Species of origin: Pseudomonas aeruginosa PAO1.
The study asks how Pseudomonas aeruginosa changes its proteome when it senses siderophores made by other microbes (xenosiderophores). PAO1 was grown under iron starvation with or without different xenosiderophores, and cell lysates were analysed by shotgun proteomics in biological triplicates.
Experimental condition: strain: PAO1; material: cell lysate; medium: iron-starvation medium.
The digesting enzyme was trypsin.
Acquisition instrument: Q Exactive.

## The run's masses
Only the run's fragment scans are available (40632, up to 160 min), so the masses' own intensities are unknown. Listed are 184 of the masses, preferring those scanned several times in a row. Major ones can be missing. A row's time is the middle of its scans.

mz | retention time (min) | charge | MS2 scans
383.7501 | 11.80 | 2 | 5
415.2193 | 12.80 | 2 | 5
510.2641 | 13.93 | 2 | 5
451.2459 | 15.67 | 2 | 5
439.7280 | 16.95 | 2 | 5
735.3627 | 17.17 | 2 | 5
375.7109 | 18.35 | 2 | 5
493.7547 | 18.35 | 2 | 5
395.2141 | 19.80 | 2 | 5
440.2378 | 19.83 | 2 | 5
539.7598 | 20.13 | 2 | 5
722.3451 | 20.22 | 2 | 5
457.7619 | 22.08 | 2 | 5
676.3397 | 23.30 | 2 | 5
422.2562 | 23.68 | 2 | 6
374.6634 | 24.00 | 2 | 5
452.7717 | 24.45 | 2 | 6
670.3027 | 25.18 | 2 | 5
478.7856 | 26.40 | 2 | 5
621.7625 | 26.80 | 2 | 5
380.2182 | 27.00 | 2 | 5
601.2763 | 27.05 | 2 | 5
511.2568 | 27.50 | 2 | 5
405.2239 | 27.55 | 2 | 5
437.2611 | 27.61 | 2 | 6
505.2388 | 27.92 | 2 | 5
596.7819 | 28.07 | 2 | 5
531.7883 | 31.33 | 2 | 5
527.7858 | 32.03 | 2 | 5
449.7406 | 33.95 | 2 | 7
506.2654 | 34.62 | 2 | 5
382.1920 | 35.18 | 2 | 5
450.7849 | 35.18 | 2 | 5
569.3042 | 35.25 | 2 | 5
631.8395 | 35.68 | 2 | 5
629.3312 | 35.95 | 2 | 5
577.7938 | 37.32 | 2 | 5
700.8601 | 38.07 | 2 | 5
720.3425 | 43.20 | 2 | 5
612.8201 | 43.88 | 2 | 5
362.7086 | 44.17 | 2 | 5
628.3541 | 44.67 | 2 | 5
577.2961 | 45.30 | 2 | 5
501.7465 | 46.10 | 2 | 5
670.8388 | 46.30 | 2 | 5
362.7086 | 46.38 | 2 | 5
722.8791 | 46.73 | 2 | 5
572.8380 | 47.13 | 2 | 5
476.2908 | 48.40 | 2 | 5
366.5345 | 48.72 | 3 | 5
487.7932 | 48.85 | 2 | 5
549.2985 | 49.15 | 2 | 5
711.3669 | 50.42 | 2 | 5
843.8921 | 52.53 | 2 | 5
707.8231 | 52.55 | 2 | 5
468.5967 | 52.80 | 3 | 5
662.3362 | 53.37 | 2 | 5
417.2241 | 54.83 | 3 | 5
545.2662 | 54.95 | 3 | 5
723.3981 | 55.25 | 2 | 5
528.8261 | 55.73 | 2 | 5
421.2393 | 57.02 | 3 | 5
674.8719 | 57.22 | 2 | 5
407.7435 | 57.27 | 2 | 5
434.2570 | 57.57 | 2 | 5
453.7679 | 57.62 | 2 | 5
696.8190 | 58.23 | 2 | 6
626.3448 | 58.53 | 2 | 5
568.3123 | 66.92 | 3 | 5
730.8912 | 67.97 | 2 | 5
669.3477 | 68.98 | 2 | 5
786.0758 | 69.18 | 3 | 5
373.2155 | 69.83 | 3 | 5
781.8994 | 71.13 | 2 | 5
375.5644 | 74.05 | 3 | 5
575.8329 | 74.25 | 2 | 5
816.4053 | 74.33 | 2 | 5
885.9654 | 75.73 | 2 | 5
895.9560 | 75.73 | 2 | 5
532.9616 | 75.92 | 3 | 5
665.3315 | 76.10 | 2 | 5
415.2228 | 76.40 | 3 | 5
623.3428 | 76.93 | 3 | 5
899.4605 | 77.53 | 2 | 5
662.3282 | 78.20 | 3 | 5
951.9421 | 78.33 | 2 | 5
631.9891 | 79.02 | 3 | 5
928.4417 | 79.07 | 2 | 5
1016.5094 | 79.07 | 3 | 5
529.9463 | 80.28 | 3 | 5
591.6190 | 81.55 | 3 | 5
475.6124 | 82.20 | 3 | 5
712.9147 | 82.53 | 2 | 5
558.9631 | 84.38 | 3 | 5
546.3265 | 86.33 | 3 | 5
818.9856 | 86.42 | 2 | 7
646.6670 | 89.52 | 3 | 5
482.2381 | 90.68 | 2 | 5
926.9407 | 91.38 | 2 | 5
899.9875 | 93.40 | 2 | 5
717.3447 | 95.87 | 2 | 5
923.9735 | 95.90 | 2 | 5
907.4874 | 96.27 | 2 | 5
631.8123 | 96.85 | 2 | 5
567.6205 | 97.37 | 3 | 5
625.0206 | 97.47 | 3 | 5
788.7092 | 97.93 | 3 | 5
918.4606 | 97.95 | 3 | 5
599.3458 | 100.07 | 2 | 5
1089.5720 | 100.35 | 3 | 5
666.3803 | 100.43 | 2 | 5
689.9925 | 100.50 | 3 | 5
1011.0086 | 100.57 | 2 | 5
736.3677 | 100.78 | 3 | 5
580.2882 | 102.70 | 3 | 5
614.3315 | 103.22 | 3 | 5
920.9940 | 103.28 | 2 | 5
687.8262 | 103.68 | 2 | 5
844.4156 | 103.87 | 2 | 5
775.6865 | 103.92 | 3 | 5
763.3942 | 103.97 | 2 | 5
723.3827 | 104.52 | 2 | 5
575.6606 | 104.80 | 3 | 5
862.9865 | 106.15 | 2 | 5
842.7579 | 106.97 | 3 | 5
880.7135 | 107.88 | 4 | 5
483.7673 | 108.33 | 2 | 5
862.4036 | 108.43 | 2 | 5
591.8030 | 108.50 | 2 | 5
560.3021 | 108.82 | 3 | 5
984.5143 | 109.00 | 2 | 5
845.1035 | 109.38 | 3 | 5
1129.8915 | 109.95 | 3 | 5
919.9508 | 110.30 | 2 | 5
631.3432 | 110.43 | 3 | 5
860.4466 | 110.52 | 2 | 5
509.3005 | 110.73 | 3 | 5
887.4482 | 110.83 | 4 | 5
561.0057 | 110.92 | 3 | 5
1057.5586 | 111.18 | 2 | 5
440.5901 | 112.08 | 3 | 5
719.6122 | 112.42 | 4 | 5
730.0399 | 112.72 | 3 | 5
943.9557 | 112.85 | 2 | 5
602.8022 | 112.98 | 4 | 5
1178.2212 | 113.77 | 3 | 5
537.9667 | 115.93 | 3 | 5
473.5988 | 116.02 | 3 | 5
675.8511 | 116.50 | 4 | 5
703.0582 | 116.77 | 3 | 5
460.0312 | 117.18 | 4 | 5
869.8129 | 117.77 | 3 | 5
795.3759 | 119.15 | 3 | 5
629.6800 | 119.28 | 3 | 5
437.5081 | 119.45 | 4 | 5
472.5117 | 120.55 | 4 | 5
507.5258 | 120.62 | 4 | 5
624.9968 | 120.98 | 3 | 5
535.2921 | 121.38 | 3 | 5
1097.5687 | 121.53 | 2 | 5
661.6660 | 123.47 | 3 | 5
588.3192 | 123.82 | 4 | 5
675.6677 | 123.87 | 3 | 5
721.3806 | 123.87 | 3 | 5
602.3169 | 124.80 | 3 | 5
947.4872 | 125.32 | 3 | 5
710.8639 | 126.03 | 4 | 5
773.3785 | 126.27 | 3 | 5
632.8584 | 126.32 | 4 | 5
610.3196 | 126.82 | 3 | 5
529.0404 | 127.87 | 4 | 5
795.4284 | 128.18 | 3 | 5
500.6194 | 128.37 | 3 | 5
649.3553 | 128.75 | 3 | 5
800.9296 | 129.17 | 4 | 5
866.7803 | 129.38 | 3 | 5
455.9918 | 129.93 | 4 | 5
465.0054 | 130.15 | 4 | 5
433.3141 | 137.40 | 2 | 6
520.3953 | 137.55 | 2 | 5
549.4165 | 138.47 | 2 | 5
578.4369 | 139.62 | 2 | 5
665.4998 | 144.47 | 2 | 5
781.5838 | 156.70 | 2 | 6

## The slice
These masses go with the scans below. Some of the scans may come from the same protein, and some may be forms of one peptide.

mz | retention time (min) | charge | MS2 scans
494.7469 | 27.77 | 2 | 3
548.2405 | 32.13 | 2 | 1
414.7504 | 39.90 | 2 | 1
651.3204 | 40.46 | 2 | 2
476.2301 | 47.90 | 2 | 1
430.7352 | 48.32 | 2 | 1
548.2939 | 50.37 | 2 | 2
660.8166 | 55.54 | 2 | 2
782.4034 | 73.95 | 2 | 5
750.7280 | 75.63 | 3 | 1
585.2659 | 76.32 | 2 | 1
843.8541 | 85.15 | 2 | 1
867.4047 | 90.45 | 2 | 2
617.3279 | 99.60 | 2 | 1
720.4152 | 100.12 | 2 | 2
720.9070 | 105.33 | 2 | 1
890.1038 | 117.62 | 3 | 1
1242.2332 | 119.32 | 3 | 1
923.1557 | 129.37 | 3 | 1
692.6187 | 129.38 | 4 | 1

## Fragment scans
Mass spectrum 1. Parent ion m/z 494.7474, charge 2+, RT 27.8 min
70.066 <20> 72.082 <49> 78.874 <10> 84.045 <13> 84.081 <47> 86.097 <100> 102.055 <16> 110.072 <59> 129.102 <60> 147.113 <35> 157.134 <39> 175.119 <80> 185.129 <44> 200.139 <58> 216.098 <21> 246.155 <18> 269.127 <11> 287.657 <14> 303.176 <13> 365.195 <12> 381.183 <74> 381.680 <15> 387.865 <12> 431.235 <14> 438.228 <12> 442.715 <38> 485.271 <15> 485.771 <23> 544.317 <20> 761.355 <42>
Proposed sequence: TMPDIQQR (confidence 80%)
Protein: Transglutaminase family protein (L4V69_20450, A0AAQ3QY43), if the peptide is right
Assignments: 70.066: immonium P; 84.045: immonium Q-NH3; 86.097: immonium L/I; 175.119: y1; 303.176: y2; 431.235: y3; 544.317: y4

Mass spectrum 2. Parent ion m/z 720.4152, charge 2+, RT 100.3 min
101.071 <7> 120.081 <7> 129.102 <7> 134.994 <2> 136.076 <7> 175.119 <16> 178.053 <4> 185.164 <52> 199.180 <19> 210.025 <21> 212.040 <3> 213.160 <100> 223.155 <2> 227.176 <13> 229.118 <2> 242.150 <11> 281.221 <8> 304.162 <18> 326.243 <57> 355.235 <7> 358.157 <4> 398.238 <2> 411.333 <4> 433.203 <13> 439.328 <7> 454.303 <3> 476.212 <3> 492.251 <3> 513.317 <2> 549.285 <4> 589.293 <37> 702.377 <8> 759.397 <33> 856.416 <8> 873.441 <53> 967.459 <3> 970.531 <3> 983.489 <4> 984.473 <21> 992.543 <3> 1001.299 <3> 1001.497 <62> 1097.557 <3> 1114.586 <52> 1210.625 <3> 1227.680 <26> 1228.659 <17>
Proposed sequence: VLLLQNGLGVEER (confidence 99%)
Protein: 2-dehydropantoate 2-reductase (PA1752, Q9I2Y5)
Assignments: 101.071: immonium Q; 175.119: y1; 185.164: a2; 199.180: int. LL-CO; 213.160: b2; 227.176: int. LL; 229.118: int. VE; 242.150: int. LQ; 304.162: y2; 326.243: b3; 355.235: int. LLQ; 411.333: a4; 433.203: y3; 439.328: b4; 492.251: y9-H2O(2+); 549.285: y10-NH3(2+); 589.293: y5; 702.377: y6; 759.397: y7; 856.416: y8-NH3; 873.441: y8; 983.489: y9-H2O; 984.473: y9-NH3; 1001.497: y9; 1097.557: y10-NH3; 1114.586: y10

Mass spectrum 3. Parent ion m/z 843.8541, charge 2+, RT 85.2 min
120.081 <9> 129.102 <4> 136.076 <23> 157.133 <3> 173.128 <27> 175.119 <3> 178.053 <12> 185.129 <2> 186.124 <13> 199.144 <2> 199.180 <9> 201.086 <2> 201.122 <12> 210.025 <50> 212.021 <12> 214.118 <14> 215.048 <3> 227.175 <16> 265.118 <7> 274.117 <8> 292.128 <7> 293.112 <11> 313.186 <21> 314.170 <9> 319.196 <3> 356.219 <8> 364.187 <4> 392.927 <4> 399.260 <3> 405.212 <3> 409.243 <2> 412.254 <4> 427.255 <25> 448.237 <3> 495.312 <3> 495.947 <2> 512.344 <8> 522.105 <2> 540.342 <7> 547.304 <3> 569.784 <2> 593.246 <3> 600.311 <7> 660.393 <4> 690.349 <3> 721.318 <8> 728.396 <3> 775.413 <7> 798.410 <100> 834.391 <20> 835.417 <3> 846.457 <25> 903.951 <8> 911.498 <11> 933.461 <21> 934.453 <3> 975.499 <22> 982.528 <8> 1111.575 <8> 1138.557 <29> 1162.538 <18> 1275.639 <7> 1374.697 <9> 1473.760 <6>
Proposed sequence: no confident match

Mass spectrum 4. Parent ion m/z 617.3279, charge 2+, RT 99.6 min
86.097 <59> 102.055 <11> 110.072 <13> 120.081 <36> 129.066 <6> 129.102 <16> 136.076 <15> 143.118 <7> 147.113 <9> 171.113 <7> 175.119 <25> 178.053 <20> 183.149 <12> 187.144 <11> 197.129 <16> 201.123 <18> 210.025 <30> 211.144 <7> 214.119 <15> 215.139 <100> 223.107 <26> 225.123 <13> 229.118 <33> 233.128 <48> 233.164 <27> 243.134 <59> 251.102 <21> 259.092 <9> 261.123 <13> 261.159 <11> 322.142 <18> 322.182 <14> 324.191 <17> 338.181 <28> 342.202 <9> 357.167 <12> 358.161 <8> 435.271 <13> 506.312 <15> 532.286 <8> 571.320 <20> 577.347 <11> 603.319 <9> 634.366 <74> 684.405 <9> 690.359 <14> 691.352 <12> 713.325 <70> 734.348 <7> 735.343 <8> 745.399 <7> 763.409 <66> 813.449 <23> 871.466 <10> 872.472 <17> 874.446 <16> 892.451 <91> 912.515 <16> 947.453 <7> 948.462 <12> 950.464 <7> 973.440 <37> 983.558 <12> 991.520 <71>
Proposed sequence: EIVEEGAALFR (confidence 99%)
Protein: 2-dehydropantoate 2-reductase (PA1752, Q9I2Y5)
Assignments: 86.097: immonium L/I; 102.055: a1; 120.081: immonium F; 129.066: int. GA; 175.119: y1; 201.123: int. VE-CO; 215.139: a2; 225.123: b2-H2O; 229.118: int. VE; 233.164: int. LF-CO; 243.134: b2; 259.092: int. EE; 261.159: int. LF; 324.191: b3-H2O; 342.202: b3; 358.161: int. VEE; 435.271: y3; 506.312: y4; 577.347: y5; 634.366: y6; 745.399: y7-H2O; 763.409: y7; 874.446: y8-H2O; 892.451: y8; 991.520: y9

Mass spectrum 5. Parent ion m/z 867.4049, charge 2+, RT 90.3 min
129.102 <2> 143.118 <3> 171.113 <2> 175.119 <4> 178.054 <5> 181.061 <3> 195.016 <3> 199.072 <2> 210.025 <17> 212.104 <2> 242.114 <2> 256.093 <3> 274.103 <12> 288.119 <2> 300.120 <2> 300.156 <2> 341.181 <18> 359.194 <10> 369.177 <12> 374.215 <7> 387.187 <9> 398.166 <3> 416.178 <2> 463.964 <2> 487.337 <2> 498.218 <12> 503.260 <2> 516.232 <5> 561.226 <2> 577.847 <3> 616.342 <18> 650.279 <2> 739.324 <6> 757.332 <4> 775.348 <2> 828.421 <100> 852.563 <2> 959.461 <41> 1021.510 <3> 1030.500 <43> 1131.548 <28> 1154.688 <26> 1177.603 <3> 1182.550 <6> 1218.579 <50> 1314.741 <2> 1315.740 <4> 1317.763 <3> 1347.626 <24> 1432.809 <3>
Proposed sequence: ESGLESTAMPDLEQAR (confidence 99%)
Protein: 2-dehydropantoate 2-reductase (PA1752, Q9I2Y5)
Assignments: 143.118: int. GL-CO; 171.113: int. GL; 175.119: y1; 199.072: b2-H2O; 256.093: b3-H2O; 274.103: b3; 300.156: int. GLE; 359.194: a4; 369.177: b4-H2O; 374.215: y3; 387.187: b4; 498.218: b5-H2O; 503.260: y4; 516.232: b5; 616.342: y5; 757.332: b8-H2O; 775.348: b8; 828.421: y7; 959.461: y8; 1030.500: y9; 1131.548: y10; 1218.579: y11; 1347.626: y12

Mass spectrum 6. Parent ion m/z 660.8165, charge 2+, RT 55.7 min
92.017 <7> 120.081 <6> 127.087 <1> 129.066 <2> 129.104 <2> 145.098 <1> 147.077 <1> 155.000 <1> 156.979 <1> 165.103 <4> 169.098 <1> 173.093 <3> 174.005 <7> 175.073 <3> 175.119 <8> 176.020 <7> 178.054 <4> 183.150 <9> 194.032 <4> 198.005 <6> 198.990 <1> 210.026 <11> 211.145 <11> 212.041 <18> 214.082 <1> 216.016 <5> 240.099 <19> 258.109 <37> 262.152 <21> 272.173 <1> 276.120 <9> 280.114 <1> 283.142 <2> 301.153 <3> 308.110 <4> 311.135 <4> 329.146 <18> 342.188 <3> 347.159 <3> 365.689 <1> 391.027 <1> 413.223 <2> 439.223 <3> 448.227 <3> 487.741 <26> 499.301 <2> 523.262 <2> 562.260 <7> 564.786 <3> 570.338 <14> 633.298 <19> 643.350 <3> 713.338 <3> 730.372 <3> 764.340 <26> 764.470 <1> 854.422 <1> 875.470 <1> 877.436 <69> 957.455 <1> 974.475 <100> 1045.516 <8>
Proposed sequence: SSTAPLMANADSR (confidence 99%)
Protein: 2-dehydropantoate 2-reductase (PA1752, Q9I2Y5)
Assignments: 145.098: int. TA-CO; 147.077: a2; 169.098: int. AP; 173.093: int. TA; 175.073: b2; 175.119: y1; 183.150: int. PL-CO; 211.145: int. PL; 258.109: b3-H2O; 262.152: y2; 276.120: b3; 329.146: b4-H2O; 342.188: int. PLM; 347.159: b4; 413.223: int. APLM; 487.741: y9(2+); 523.262: y10(2+); 562.260: y5; 564.786: y11-H2O(2+); 633.298: y6; 764.340: y7; 957.455: y9-NH3; 974.475: y9; 1045.516: y10

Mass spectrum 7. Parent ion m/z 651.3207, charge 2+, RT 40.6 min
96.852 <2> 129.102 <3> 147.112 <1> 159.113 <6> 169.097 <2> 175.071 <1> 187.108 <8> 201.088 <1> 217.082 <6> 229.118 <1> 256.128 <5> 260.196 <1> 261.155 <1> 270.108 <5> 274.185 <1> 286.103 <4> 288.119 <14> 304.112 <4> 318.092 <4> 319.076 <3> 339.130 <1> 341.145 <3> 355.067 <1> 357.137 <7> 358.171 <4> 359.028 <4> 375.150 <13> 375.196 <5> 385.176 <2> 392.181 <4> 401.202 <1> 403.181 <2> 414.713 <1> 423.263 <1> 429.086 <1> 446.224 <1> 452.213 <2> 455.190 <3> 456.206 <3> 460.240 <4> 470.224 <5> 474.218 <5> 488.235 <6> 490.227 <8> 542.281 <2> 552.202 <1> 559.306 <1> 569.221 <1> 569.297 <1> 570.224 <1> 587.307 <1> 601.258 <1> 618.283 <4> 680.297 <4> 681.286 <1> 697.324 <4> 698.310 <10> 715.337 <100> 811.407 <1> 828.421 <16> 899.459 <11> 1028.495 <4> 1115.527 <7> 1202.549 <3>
Proposed sequence: VSSEALPQDNNK (confidence 99%)
Protein: Tol-Pal system protein TolR (tolR, P50599)
Assignments: 129.102: y1-H2O; 147.112: y1; 159.113: a2; 169.097: b2-H2O; 175.071: int. SS; 187.108: b2; 201.088: int. EA; 217.082: int. SE; 256.128: b3-H2O; 261.155: y2; 270.108: int. SEA-H2O; 286.103: int. SSE-H2O; 288.119: int. SEA; 304.112: int. SSE; 341.145: int. PQD; 358.171: y6(2+); 375.150: int. SSEA; 375.196: y3; 385.176: b4-H2O; 401.202: int. SEAL; 403.181: b4; 414.713: y7(2+); 446.224: a5; 455.190: int. PQDN; 456.206: b5-H2O; 474.218: b5; 490.227: y4; 559.306: a6; 569.297: b6-H2O; 587.307: b6; 601.258: y5-NH3; 618.283: y5; 697.324: y6-H2O; 698.310: y6-NH3; 715.337: y6; 828.421: y7; 899.459: y8; 1028.495: y9; 1115.527: y10; 1202.549: y11

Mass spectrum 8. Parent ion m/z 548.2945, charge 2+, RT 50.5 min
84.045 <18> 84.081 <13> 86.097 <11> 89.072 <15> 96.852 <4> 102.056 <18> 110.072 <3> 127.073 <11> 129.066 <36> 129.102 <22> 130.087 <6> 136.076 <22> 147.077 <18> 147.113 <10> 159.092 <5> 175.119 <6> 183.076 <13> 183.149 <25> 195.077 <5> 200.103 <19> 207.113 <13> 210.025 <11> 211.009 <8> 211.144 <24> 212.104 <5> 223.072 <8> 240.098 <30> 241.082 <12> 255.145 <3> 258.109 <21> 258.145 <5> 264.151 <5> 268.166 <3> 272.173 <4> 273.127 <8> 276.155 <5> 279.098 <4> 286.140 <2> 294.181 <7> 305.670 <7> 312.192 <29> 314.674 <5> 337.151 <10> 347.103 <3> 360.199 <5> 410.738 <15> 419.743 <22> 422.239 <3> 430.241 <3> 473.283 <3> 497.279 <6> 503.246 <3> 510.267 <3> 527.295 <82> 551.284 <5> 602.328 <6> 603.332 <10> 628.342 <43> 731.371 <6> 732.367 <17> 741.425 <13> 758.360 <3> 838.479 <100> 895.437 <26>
Proposed sequence: EQPLTPSAPR (confidence 99%)
Protein: ATP-dependent RNA helicase DeaD (deaD, Q9I003)
Assignments: 84.045: immonium E-H2O; 86.097: immonium L/I; 102.056: a1; 175.119: y1; 183.149: int. PL-CO; 211.144: int. PL; 240.098: b2-H2O; 241.082: b2-NH3; 255.145: y2-NH3; 258.109: b2; 264.151: y5(2+); 272.173: y2; 286.140: int. TPS; 294.181: int. PLT-H2O; 305.670: y6-H2O(2+); 312.192: int. PLT; 314.674: y6(2+); 337.151: b3-H2O; 410.738: y8-H2O(2+); 419.743: y8(2+); 430.241: y4; 510.267: y5-NH3; 527.295: y5; 551.284: b5-H2O; 628.342: y6; 741.425: y7; 838.479: y8
Probable second peptide in the scan: AQYEEIANR (2+, m/z 547.27): 200.103: b2; 360.199: y3; 473.283: y4; 602.328: y5; 731.371: y6

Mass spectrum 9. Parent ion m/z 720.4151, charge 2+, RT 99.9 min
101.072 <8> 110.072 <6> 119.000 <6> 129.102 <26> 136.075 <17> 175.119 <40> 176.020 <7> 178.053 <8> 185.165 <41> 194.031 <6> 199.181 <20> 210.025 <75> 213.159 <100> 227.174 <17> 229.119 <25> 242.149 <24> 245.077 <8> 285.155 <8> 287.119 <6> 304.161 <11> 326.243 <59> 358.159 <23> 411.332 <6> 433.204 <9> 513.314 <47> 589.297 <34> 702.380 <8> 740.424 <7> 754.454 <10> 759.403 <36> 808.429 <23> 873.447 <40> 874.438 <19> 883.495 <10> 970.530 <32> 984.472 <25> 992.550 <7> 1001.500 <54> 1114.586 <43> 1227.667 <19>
Same precursor as scan 2 and at about the same time. Shared peaks include that scan's y2, y3, y5, y6, y7, y8, y9 and y10.
Proposed sequence: VLLLQNGLGVEER (confidence 99%)
Protein: 2-dehydropantoate 2-reductase (PA1752, Q9I2Y5)
Assignments: 101.072: immonium Q; 175.119: y1; 185.165: a2; 199.181: int. LL-CO; 213.159: b2; 227.174: int. LL; 229.119: int. VE; 242.149: int. LQ; 285.155: int. NGL; 304.161: y2; 326.243: b3; 358.159: int. VEE; 433.204: y3; 589.297: y5; 702.380: y6; 759.403: y7; 873.447: y8; 984.472: y9-NH3; 1001.500: y9; 1114.586: y10; 1227.667: y11

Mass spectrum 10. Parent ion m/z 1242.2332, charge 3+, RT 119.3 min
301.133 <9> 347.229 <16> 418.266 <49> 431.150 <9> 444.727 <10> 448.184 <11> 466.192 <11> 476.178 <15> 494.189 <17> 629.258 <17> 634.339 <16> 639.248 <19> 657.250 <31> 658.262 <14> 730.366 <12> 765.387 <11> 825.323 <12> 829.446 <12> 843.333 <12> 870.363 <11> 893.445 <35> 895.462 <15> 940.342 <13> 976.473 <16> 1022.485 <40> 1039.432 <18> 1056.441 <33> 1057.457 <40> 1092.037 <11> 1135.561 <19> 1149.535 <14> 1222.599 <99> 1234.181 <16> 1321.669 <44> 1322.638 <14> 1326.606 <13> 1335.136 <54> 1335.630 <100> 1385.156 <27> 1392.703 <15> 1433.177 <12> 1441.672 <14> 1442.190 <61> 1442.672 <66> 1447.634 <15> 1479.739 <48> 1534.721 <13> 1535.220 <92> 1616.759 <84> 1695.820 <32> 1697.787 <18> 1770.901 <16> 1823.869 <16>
Proposed sequence: ADGSYYWNVGSEVDTEKQTDSAVSLEQMTDAVTK (confidence 99%)
Protein: Tol-Pal system protein TolR (tolR, P50599)
Assignments: 347.229: y3; 418.266: y4; 466.192: a5; 476.178: b5-H2O; 494.189: b5; 629.258: a6; 634.339: y6; 639.248: b6-H2O; 657.250: b6; 765.387: y7; 825.323: b7-H2O; 843.333: b7; 893.445: y8; 940.342: b8-NH3; 976.473: y18(2+); 1022.485: y9; 1056.441: b9; 1057.457: b19-NH3(2+); 1135.561: y10; 1222.599: y11; 1321.669: y12; 1326.606: y25-NH3(2+); 1335.136: y25(2+); 1335.630: y25(2+) 13C; 1392.703: y13; 1433.177: y27-NH3(2+); 1441.672: y27(2+); 1479.739: y14; 1534.721: y28(2+); 1695.820: y16; 1697.787: y30(2+); 1823.869: y17

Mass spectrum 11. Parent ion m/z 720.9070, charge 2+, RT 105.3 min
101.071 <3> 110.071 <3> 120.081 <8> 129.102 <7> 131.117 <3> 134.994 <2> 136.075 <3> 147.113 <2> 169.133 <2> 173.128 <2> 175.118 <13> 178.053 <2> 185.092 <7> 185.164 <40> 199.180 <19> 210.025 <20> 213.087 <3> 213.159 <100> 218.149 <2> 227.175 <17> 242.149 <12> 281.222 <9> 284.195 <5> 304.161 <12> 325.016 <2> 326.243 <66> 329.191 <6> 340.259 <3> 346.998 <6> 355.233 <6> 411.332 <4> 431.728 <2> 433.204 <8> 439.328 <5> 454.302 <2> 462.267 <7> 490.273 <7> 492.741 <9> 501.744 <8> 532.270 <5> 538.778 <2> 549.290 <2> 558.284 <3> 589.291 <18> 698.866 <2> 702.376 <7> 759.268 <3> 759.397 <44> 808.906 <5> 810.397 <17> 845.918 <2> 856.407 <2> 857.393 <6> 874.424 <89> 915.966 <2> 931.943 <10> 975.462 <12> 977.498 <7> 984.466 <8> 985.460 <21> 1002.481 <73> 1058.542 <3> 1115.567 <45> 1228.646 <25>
Compared with scan 2, the neutral mass is about 0.98 Da heavier. Shared peaks include scan 2's b3, b4, y1, y2, y3, y5, y6 and y7. Moved by the same mass: that scan's y8 to 874.424, y9 to 1002.481, y10 to 1115.567.
Proposed sequence: VLLLQN(deam)GLGVEER (confidence 99%)
Protein: 2-dehydropantoate 2-reductase (PA1752, Q9I2Y5)
Assignments: 101.071: immonium Q; 175.118: y1; 185.164: a2; 199.180: int. LL-CO; 213.159: b2; 227.175: int. LL; 242.149: int. LQ; 304.161: y2; 326.243: b3; 340.259: int. LLL; 355.233: int. LLQ; 411.332: a4; 433.204: y3; 439.328: b4; 492.741: y9-H2O(2+); 501.744: y9(2+); 532.270: y4; 558.284: y10(2+); 589.291: y5; 702.376: y6; 759.397: y7; 856.407: y8-H2O; 857.393: y8-NH3; 874.424: y8; 984.466: y9-H2O; 985.460: y9-NH3; 1002.481: y9; 1115.567: y10; 1228.646: y11

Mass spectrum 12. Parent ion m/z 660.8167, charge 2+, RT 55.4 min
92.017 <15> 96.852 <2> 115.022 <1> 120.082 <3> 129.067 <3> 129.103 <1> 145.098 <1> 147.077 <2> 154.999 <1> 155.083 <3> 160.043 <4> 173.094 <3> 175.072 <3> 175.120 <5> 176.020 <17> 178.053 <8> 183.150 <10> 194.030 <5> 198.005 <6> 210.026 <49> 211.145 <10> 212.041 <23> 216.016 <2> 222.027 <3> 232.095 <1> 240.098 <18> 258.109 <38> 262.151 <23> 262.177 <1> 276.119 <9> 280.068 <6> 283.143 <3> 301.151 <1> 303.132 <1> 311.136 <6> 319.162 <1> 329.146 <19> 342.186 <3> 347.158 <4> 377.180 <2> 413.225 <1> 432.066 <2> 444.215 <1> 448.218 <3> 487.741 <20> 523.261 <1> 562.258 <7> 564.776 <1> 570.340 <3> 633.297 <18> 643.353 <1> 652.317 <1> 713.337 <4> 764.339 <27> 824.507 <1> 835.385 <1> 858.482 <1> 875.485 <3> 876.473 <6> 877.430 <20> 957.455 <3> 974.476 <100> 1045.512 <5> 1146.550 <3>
The same precursor as scan 6 and at about the same time. The peaks in common include scan 6's y2, y5, y6, y7, y9, y9(2+), y10 and y10(2+).
Proposed sequence: SSTAPLMANADSR (confidence 99%)
Protein: 2-dehydropantoate 2-reductase (PA1752, Q9I2Y5)
Assignments: 145.098: int. TA-CO; 147.077: a2; 155.083: int. TA-H2O; 173.094: int. TA; 175.072: b2; 175.120: y1; 183.150: int. PL-CO; 211.145: int. PL; 258.109: b3-H2O; 262.151: y2; 276.119: b3; 319.162: a4; 329.146: b4-H2O; 342.186: int. PLM; 347.158: b4; 377.180: y3; 413.225: int. APLM; 444.215: b5; 448.218: y4; 487.741: y9(2+); 523.261: y10(2+); 562.258: y5; 564.776: y11-H2O(2+); 633.297: y6; 764.339: y7; 877.430: y8; 957.455: y9-NH3; 974.476: y9; 1045.512: y10; 1146.550: y11

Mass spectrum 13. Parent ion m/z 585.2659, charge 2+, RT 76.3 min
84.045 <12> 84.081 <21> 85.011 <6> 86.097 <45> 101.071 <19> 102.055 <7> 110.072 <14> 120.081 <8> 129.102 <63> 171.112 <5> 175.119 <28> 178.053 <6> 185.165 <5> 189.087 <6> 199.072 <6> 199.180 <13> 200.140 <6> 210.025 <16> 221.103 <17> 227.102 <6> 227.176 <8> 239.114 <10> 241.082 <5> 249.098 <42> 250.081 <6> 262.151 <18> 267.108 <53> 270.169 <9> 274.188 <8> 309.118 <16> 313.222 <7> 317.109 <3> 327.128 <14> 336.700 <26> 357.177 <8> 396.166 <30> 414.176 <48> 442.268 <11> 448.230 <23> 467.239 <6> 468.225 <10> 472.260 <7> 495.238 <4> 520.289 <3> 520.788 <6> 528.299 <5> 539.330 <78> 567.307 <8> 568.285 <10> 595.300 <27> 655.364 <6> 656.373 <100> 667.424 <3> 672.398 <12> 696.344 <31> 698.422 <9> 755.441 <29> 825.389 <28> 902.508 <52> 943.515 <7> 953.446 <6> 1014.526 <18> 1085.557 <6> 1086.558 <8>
Proposed sequence: ESQETFWSR (confidence 99%)
Protein: Regulatory protein RsaL (rsaL, G3XD78)
Assignments: 84.045: immonium E-H2O; 101.071: immonium Q; 102.055: a1; 120.081: immonium F; 175.119: y1; 189.087: a2; 199.072: b2-H2O; 262.151: y2; 327.128: b3-H2O; 448.230: y3; 468.225: y7-H2O(2+); 595.300: y4; 696.344: y5; 825.389: y6; 953.446: y7
Probable second peptide in the scan: EHFVPAEIAR (2+, m/z 584.81): 267.108: b2; 414.176: b3; 656.373: y6; 755.441: y7; 902.508: y8

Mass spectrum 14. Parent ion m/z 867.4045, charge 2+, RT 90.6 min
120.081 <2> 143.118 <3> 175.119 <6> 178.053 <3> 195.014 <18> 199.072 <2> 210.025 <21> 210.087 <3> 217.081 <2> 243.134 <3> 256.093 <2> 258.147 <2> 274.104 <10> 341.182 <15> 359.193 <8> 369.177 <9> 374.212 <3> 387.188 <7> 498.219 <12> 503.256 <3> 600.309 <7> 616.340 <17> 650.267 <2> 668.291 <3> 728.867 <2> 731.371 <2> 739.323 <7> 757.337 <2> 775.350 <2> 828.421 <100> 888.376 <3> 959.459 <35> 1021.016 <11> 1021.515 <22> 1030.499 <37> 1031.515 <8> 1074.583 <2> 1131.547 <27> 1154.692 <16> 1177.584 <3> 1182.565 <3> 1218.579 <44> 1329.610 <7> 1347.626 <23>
Same precursor as scan 5 and at about the same time. The peaks in common include that scan's y4, y5, y7, y8, y9, y10, y11 and y12.
Proposed sequence: ESGLESTAMPDLEQAR (confidence 99%)
Protein: 2-dehydropantoate 2-reductase (PA1752, Q9I2Y5)
Assignments: 175.119: y1; 199.072: b2-H2O; 217.081: b2; 243.134: int. LE; 256.093: b3-H2O; 258.147: int. SGL; 274.104: b3; 359.193: a4; 369.177: b4-H2O; 374.212: y3; 387.188: b4; 498.219: b5-H2O; 503.256: y4; 616.340: y5; 731.371: y6; 757.337: b8-H2O; 775.350: b8; 828.421: y7; 888.376: b9-H2O; 959.459: y8; 1030.499: y9; 1131.547: y10; 1218.579: y11; 1329.610: y12-H2O; 1347.626: y12

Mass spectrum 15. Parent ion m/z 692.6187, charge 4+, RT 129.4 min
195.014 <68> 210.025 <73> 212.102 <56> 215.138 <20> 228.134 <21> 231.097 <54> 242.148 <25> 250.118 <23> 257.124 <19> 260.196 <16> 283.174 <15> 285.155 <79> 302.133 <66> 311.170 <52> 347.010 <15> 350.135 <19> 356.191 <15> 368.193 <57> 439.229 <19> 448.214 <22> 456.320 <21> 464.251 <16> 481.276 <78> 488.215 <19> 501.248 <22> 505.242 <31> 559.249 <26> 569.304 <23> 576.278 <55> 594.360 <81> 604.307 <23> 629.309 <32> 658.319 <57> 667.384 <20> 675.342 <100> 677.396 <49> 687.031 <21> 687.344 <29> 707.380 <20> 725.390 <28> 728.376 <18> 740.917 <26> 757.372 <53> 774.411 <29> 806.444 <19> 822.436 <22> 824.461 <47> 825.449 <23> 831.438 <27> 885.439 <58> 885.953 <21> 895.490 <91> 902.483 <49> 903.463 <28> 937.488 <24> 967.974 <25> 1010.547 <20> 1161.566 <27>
Proposed sequence: AVNYGAVVGAMGALQQAGVPNVGLITEAP (confidence 90%)
Protein: Tol-Pal system protein TolR (tolR, P50599)
Assignments: 228.134: int. GAV; 242.148: int. GAL; 257.124: int. QAG; 285.155: b3; 302.133: int. TEA; 311.170: int. VPN; 356.191: int. QAGV; 368.193: int. GVPN; 448.214: b4; 481.276: int. PNVGL; 488.215: b5-NH3; 505.242: b5; 559.249: b6-NH3; 576.278: b6; 594.360: int. PNVGLI; 658.319: b7-NH3; 675.342: b7; 774.411: b8; 831.438: b9; 885.439: b10-NH3; 895.490: y9-H2O; 902.483: b10; 1010.547: y10; 1161.566: b13

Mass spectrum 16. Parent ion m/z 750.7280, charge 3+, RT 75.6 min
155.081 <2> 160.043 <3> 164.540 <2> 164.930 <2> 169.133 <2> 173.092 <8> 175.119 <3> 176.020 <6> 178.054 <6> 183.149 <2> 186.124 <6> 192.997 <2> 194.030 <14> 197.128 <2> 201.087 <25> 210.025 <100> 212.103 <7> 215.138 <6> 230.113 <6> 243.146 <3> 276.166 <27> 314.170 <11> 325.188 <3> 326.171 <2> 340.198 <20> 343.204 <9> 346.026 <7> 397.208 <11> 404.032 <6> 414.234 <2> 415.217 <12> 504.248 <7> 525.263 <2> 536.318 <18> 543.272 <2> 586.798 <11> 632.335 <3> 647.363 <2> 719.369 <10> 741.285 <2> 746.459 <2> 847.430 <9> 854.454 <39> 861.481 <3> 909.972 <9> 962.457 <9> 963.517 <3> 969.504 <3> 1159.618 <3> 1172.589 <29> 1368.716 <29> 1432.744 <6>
Proposed sequence: AELTQPGGKPVPLDQSQIDTR (confidence 99%)
Protein: Transglutaminase family protein (L4V69_20450, A0AAQ3QY43)
Assignments: 155.081: int. PG; 169.133: int. PV-CO; 173.092: a2; 175.119: y1; 186.124: int. GK; 197.128: int. PV; 201.087: b2; 212.103: int. PGG; 215.138: int. LT; 230.113: int. TQ; 243.146: int. GGK; 276.166: y2; 314.170: b3; 326.171: int. PLD; 340.198: int. PGGK; 397.208: b4-H2O; 415.217: b4; 525.263: b5-H2O; 536.318: int. PGGKPV; 543.272: b5; 586.798: y10(2+); 632.335: y5; 719.369: y6; 847.430: y7; 854.454: y16(2+); 909.972: y17-NH3(2+); 962.457: y8; 1172.589: y10; 1368.716: y12

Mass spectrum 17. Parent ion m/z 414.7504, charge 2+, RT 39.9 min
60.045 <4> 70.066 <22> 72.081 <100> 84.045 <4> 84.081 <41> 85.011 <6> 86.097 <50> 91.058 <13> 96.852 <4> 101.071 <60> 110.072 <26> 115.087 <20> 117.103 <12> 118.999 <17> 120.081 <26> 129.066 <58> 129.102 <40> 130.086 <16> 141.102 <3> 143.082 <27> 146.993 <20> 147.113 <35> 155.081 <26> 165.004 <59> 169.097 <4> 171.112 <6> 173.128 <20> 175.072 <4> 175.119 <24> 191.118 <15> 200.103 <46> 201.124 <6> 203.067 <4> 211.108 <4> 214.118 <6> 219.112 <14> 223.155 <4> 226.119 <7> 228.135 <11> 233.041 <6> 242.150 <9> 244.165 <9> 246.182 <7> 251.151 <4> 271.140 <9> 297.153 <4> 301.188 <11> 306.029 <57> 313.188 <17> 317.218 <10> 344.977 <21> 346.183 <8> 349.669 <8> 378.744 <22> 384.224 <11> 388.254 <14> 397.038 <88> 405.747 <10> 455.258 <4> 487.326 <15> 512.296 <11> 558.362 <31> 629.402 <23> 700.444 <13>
Proposed sequence: GAAAAVAAVK (confidence 99%)
Protein: Transglutaminase family protein (L4V69_20450, A0AAQ3QY43)
Assignments: 72.081: immonium V; 84.081: immonium K-NH3; 101.071: a2; 129.066: b2; 129.102: y1-H2O; 130.086: y1-NH3; 147.113: y1; 200.103: b3; 214.118: int. AAA; 242.150: int. AAV; 244.165: y5(2+); 246.182: y2; 271.140: b4; 313.188: int. AAAV; 317.218: y3; 388.254: y4; 405.747: precursor-H2O(2+); 487.326: y5; 558.362: y6; 629.402: y7; 700.444: y8

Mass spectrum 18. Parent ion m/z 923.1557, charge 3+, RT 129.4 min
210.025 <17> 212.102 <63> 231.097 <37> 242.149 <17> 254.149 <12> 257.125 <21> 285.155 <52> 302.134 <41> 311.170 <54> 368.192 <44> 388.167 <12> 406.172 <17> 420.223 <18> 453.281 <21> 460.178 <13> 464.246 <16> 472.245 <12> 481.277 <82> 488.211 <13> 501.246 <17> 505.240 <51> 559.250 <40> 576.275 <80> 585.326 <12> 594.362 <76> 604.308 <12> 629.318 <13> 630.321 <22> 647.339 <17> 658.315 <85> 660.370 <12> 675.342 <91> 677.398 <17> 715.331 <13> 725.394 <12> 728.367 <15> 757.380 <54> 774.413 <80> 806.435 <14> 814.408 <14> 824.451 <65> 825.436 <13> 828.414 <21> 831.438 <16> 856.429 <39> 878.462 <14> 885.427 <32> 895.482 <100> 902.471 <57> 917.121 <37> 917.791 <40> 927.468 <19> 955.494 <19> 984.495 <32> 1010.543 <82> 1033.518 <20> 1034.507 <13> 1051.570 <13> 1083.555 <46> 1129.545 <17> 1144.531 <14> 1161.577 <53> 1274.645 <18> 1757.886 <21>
The same neutral mass as scan 15, at another charge and at about the same time. Shared peaks include that scan's b5, b6, b7, b8, b9, b10, b13 and y10.
Proposed sequence: AVNYGAVVGAMGALQQAGVPNVGLITEAP (confidence 90%)
Protein: Tol-Pal system protein TolR (tolR, P50599)
Assignments: 212.102: int. PN; 231.097: int. TE; 242.149: int. LQ; 254.149: int. GVP; 257.125: int. QQ; 285.155: b3; 302.134: int. TEA; 311.170: int. VPN; 368.192: int. GVPN; 406.172: int. NYGA; 481.277: int. PNVGL; 488.211: b5-NH3; 505.240: b5; 559.250: b6-NH3; 576.275: b6; 594.362: int. PNVGLI; 658.315: b7-NH3; 675.342: b7; 757.380: b8-NH3; 774.413: b8; 814.408: b9-NH3; 831.438: b9; 895.482: y9-H2O; 902.471: b10; 1010.543: y10; 1033.518: b11; 1144.531: b13-NH3; 1161.577: b13; 1274.645: b14; 1757.886: b19

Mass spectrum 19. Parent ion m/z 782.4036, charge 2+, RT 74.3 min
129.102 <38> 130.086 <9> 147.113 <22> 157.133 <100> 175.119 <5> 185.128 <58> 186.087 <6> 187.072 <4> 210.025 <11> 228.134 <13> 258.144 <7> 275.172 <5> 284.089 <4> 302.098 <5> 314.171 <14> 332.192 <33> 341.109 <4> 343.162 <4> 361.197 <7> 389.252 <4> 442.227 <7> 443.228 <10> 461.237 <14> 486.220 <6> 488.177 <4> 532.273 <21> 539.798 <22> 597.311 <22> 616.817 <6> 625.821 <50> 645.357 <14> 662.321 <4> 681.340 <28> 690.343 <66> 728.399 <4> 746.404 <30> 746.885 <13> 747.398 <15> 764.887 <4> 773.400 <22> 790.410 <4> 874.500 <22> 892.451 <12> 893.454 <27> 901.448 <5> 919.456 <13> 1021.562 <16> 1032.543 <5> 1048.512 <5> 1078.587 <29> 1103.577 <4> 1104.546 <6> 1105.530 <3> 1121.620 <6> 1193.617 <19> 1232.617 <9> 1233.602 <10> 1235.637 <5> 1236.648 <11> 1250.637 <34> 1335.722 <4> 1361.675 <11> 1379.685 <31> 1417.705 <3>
Proposed sequence: no peptide assigned

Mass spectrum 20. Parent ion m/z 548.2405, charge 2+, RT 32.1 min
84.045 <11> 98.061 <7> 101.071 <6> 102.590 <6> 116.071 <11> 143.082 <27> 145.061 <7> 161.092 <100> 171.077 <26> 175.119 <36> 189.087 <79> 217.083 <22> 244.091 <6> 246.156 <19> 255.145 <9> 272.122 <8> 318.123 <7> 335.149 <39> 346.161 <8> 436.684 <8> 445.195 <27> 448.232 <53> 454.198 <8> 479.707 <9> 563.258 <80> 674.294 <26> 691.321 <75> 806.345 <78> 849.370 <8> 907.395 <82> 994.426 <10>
Proposed sequence: TSTDQDLC(cam)R (confidence 99%)
Protein: Transglutaminase family protein (L4V69_20450, A0AAQ3QY43)
Assignments: 84.045: immonium Q-NH3; 101.071: immonium Q; 161.092: a2; 171.077: b2-H2O; 175.119: y1; 189.087: b2; 217.083: int. TD; 244.091: int. DQ; 272.122: b3-H2O; 318.123: y2-NH3; 335.149: y2; 346.161: y5(2+); 445.195: y7-H2O(2+); 448.232: y3; 454.198: y7(2+); 563.258: y4; 674.294: y5-NH3; 691.321: y5; 806.345: y6; 907.395: y7; 994.426: y8

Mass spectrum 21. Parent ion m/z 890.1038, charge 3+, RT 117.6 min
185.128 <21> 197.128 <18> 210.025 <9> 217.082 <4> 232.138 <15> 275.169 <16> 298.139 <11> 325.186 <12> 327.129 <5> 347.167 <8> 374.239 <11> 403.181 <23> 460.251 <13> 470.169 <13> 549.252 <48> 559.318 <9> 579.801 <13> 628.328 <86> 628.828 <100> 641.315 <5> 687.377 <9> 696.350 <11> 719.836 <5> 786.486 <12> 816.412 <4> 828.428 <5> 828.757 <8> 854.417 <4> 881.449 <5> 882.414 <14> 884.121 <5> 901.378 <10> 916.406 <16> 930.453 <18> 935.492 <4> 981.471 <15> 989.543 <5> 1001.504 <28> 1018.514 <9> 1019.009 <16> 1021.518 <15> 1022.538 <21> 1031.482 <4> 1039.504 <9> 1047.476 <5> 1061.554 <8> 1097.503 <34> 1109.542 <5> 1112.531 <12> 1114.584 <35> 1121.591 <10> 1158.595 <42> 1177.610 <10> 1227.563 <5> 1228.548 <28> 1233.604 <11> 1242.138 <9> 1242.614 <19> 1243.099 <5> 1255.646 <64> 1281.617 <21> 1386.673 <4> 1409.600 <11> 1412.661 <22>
Proposed sequence: LAPVQAYHSAQDMPPC(cam)DWLLVGAK with an M+1 precursor (confidence 90%)
Protein: 2-dehydropantoate 2-reductase (PA1752, Q9I2Y5)
Assignments: 185.128: b2; 275.169: y3; 325.186: int. PVQ; 374.239: y4; 470.169: int. PPC(cam)D; 579.801: y10(2+); 628.328: y11(2+); 628.828: y11(2+) 13C; 641.315: b12(2+); 696.350: int. PVQAYH; 786.486: y7; 1158.595: y10; 1255.646: y11; 1281.617: b12; 1412.661: b13

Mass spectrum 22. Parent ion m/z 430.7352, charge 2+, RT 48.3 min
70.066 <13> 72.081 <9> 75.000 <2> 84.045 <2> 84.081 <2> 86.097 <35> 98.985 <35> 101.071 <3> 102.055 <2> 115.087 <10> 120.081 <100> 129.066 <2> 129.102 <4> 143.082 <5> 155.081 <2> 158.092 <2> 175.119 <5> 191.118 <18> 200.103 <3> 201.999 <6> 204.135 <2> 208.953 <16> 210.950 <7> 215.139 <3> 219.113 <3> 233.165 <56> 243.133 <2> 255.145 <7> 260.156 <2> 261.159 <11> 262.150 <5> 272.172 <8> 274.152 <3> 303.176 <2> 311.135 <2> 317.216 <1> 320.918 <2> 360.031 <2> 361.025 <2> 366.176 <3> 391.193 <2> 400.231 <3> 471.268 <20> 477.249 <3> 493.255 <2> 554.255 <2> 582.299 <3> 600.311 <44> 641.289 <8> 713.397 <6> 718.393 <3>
Proposed sequence: FLEAQPR (confidence 99%)
Protein: 2-dehydropantoate 2-reductase (PA1752, Q9I2Y5)
Assignments: 70.066: immonium P; 84.045: immonium E-H2O; 86.097: immonium L/I; 101.071: immonium Q; 102.055: immonium E; 120.081: immonium F; 158.092: y1-NH3; 175.119: y1; 200.103: int. AQ; 215.139: int. LE-CO; 233.165: a2; 243.133: int. LE; 255.145: y2-NH3; 261.159: b2; 272.172: y2; 400.231: y3; 471.268: y4; 582.299: y5-H2O; 600.311: y5; 713.397: y6

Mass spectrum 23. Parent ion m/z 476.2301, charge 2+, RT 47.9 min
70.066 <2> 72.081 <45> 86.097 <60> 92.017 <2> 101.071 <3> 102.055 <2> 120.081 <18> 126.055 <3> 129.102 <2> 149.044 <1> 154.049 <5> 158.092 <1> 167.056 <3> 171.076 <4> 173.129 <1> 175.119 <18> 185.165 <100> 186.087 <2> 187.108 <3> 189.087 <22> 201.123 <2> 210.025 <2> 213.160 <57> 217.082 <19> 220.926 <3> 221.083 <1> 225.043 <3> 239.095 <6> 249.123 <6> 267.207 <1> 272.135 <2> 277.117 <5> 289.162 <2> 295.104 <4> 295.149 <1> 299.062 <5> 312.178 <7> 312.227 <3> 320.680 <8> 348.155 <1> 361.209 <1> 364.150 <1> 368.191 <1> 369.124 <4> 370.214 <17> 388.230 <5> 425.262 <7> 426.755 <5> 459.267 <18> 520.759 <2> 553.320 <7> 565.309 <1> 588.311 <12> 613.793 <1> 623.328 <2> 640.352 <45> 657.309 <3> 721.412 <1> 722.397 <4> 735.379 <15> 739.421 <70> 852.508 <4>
Proposed sequence: SEFEAVNR (confidence 99%)
Protein: 2-dehydropantoate 2-reductase (PA1752, Q9I2Y5)
Assignments: 72.081: immonium V; 102.055: immonium E; 120.081: immonium F; 158.092: y1-NH3; 175.119: y1; 189.087: a2; 217.082: b2; 272.135: y2-NH3; 289.162: y2; 348.155: int. FEA; 364.150: b3; 368.191: y6(2+); 388.230: y3; 459.267: y4; 588.311: y5; 735.379: y6
Probable second peptide in the scan: VIVSQLHR (2+, m/z 476.29): 213.160: b2; 312.178: y2; 312.227: b3; 425.262: y3; 553.320: y4; 640.352: y5; 739.421: y6; 852.508: y7

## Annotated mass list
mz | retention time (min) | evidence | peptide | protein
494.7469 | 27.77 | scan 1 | TMPDIQQR (uncertain) | Transglutaminase family protein (A0AAQ3QY43), if the peptide is right
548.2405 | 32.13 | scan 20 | TSTDQDLC(cam)R | Transglutaminase family protein (A0AAQ3QY43)
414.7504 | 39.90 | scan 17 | GAAAAVAAVK | Transglutaminase family protein (A0AAQ3QY43)
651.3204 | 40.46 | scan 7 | VSSEALPQDNNK | tolR
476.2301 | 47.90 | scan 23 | SEFEAVNR | 2-dehydropantoate 2-reductase (Q9I2Y5)
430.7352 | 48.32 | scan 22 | FLEAQPR | 2-dehydropantoate 2-reductase (Q9I2Y5)
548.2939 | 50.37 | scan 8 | EQPLTPSAPR | deaD
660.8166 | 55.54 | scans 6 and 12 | SSTAPLMANADSR | 2-dehydropantoate 2-reductase (Q9I2Y5)
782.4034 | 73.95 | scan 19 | unassigned | -
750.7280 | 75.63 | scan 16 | AELTQPGGKPVPLDQSQIDTR | Transglutaminase family protein (A0AAQ3QY43)
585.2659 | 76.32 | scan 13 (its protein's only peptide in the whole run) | ESQETFWSR | rsaL (rests on one peptide)
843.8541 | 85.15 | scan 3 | unassigned | -
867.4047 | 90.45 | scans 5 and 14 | ESGLESTAMPDLEQAR | 2-dehydropantoate 2-reductase (Q9I2Y5)
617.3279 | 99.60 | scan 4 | EIVEEGAALFR | 2-dehydropantoate 2-reductase (Q9I2Y5)
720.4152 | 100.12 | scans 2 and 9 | VLLLQNGLGVEER | 2-dehydropantoate 2-reductase (Q9I2Y5)
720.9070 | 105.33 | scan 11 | VLLLQN(deam)GLGVEER | 2-dehydropantoate 2-reductase (Q9I2Y5)
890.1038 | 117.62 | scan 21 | LAPVQAYHSAQDMPPC(cam)DWLLVGAK with an M+1 precursor | 2-dehydropantoate 2-reductase (Q9I2Y5)
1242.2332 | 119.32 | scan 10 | ADGSYYWNVGSEVDTEKQTDSAVSLEQMTDAVTK | tolR
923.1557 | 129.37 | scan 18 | AVNYGAVVGAMGALQQAGVPNVGLITEAP | tolR
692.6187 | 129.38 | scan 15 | AVNYGAVVGAMGALQQAGVPNVGLITEAP | tolR

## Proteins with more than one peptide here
- Scans 2, 4, 5, 6, 9, 11, 12, 14, 21, 22 and 23: 7 peptides of 2-dehydropantoate 2-reductase (PA1752, Q9I2Y5). These scans cover residues 37-44, 59-82, 103-115, 167-193, 212-224 and 309-315 of its 315 residues.
- Scans 7, 10, 15 and 18: 3 peptides of Tol-Pal system protein TolR (tolR, P50599). These scans cover residues 48-59, 68-101 and 118-146 of its 146 residues.
- Scans 16, 17 and 20: 3 peptides of Transglutaminase family protein (L4V69_20450, A0AAQ3QY43). These scans cover residues 87-107, 256-265 and 453-461 of its 624 residues. Scan 1 may belong here too.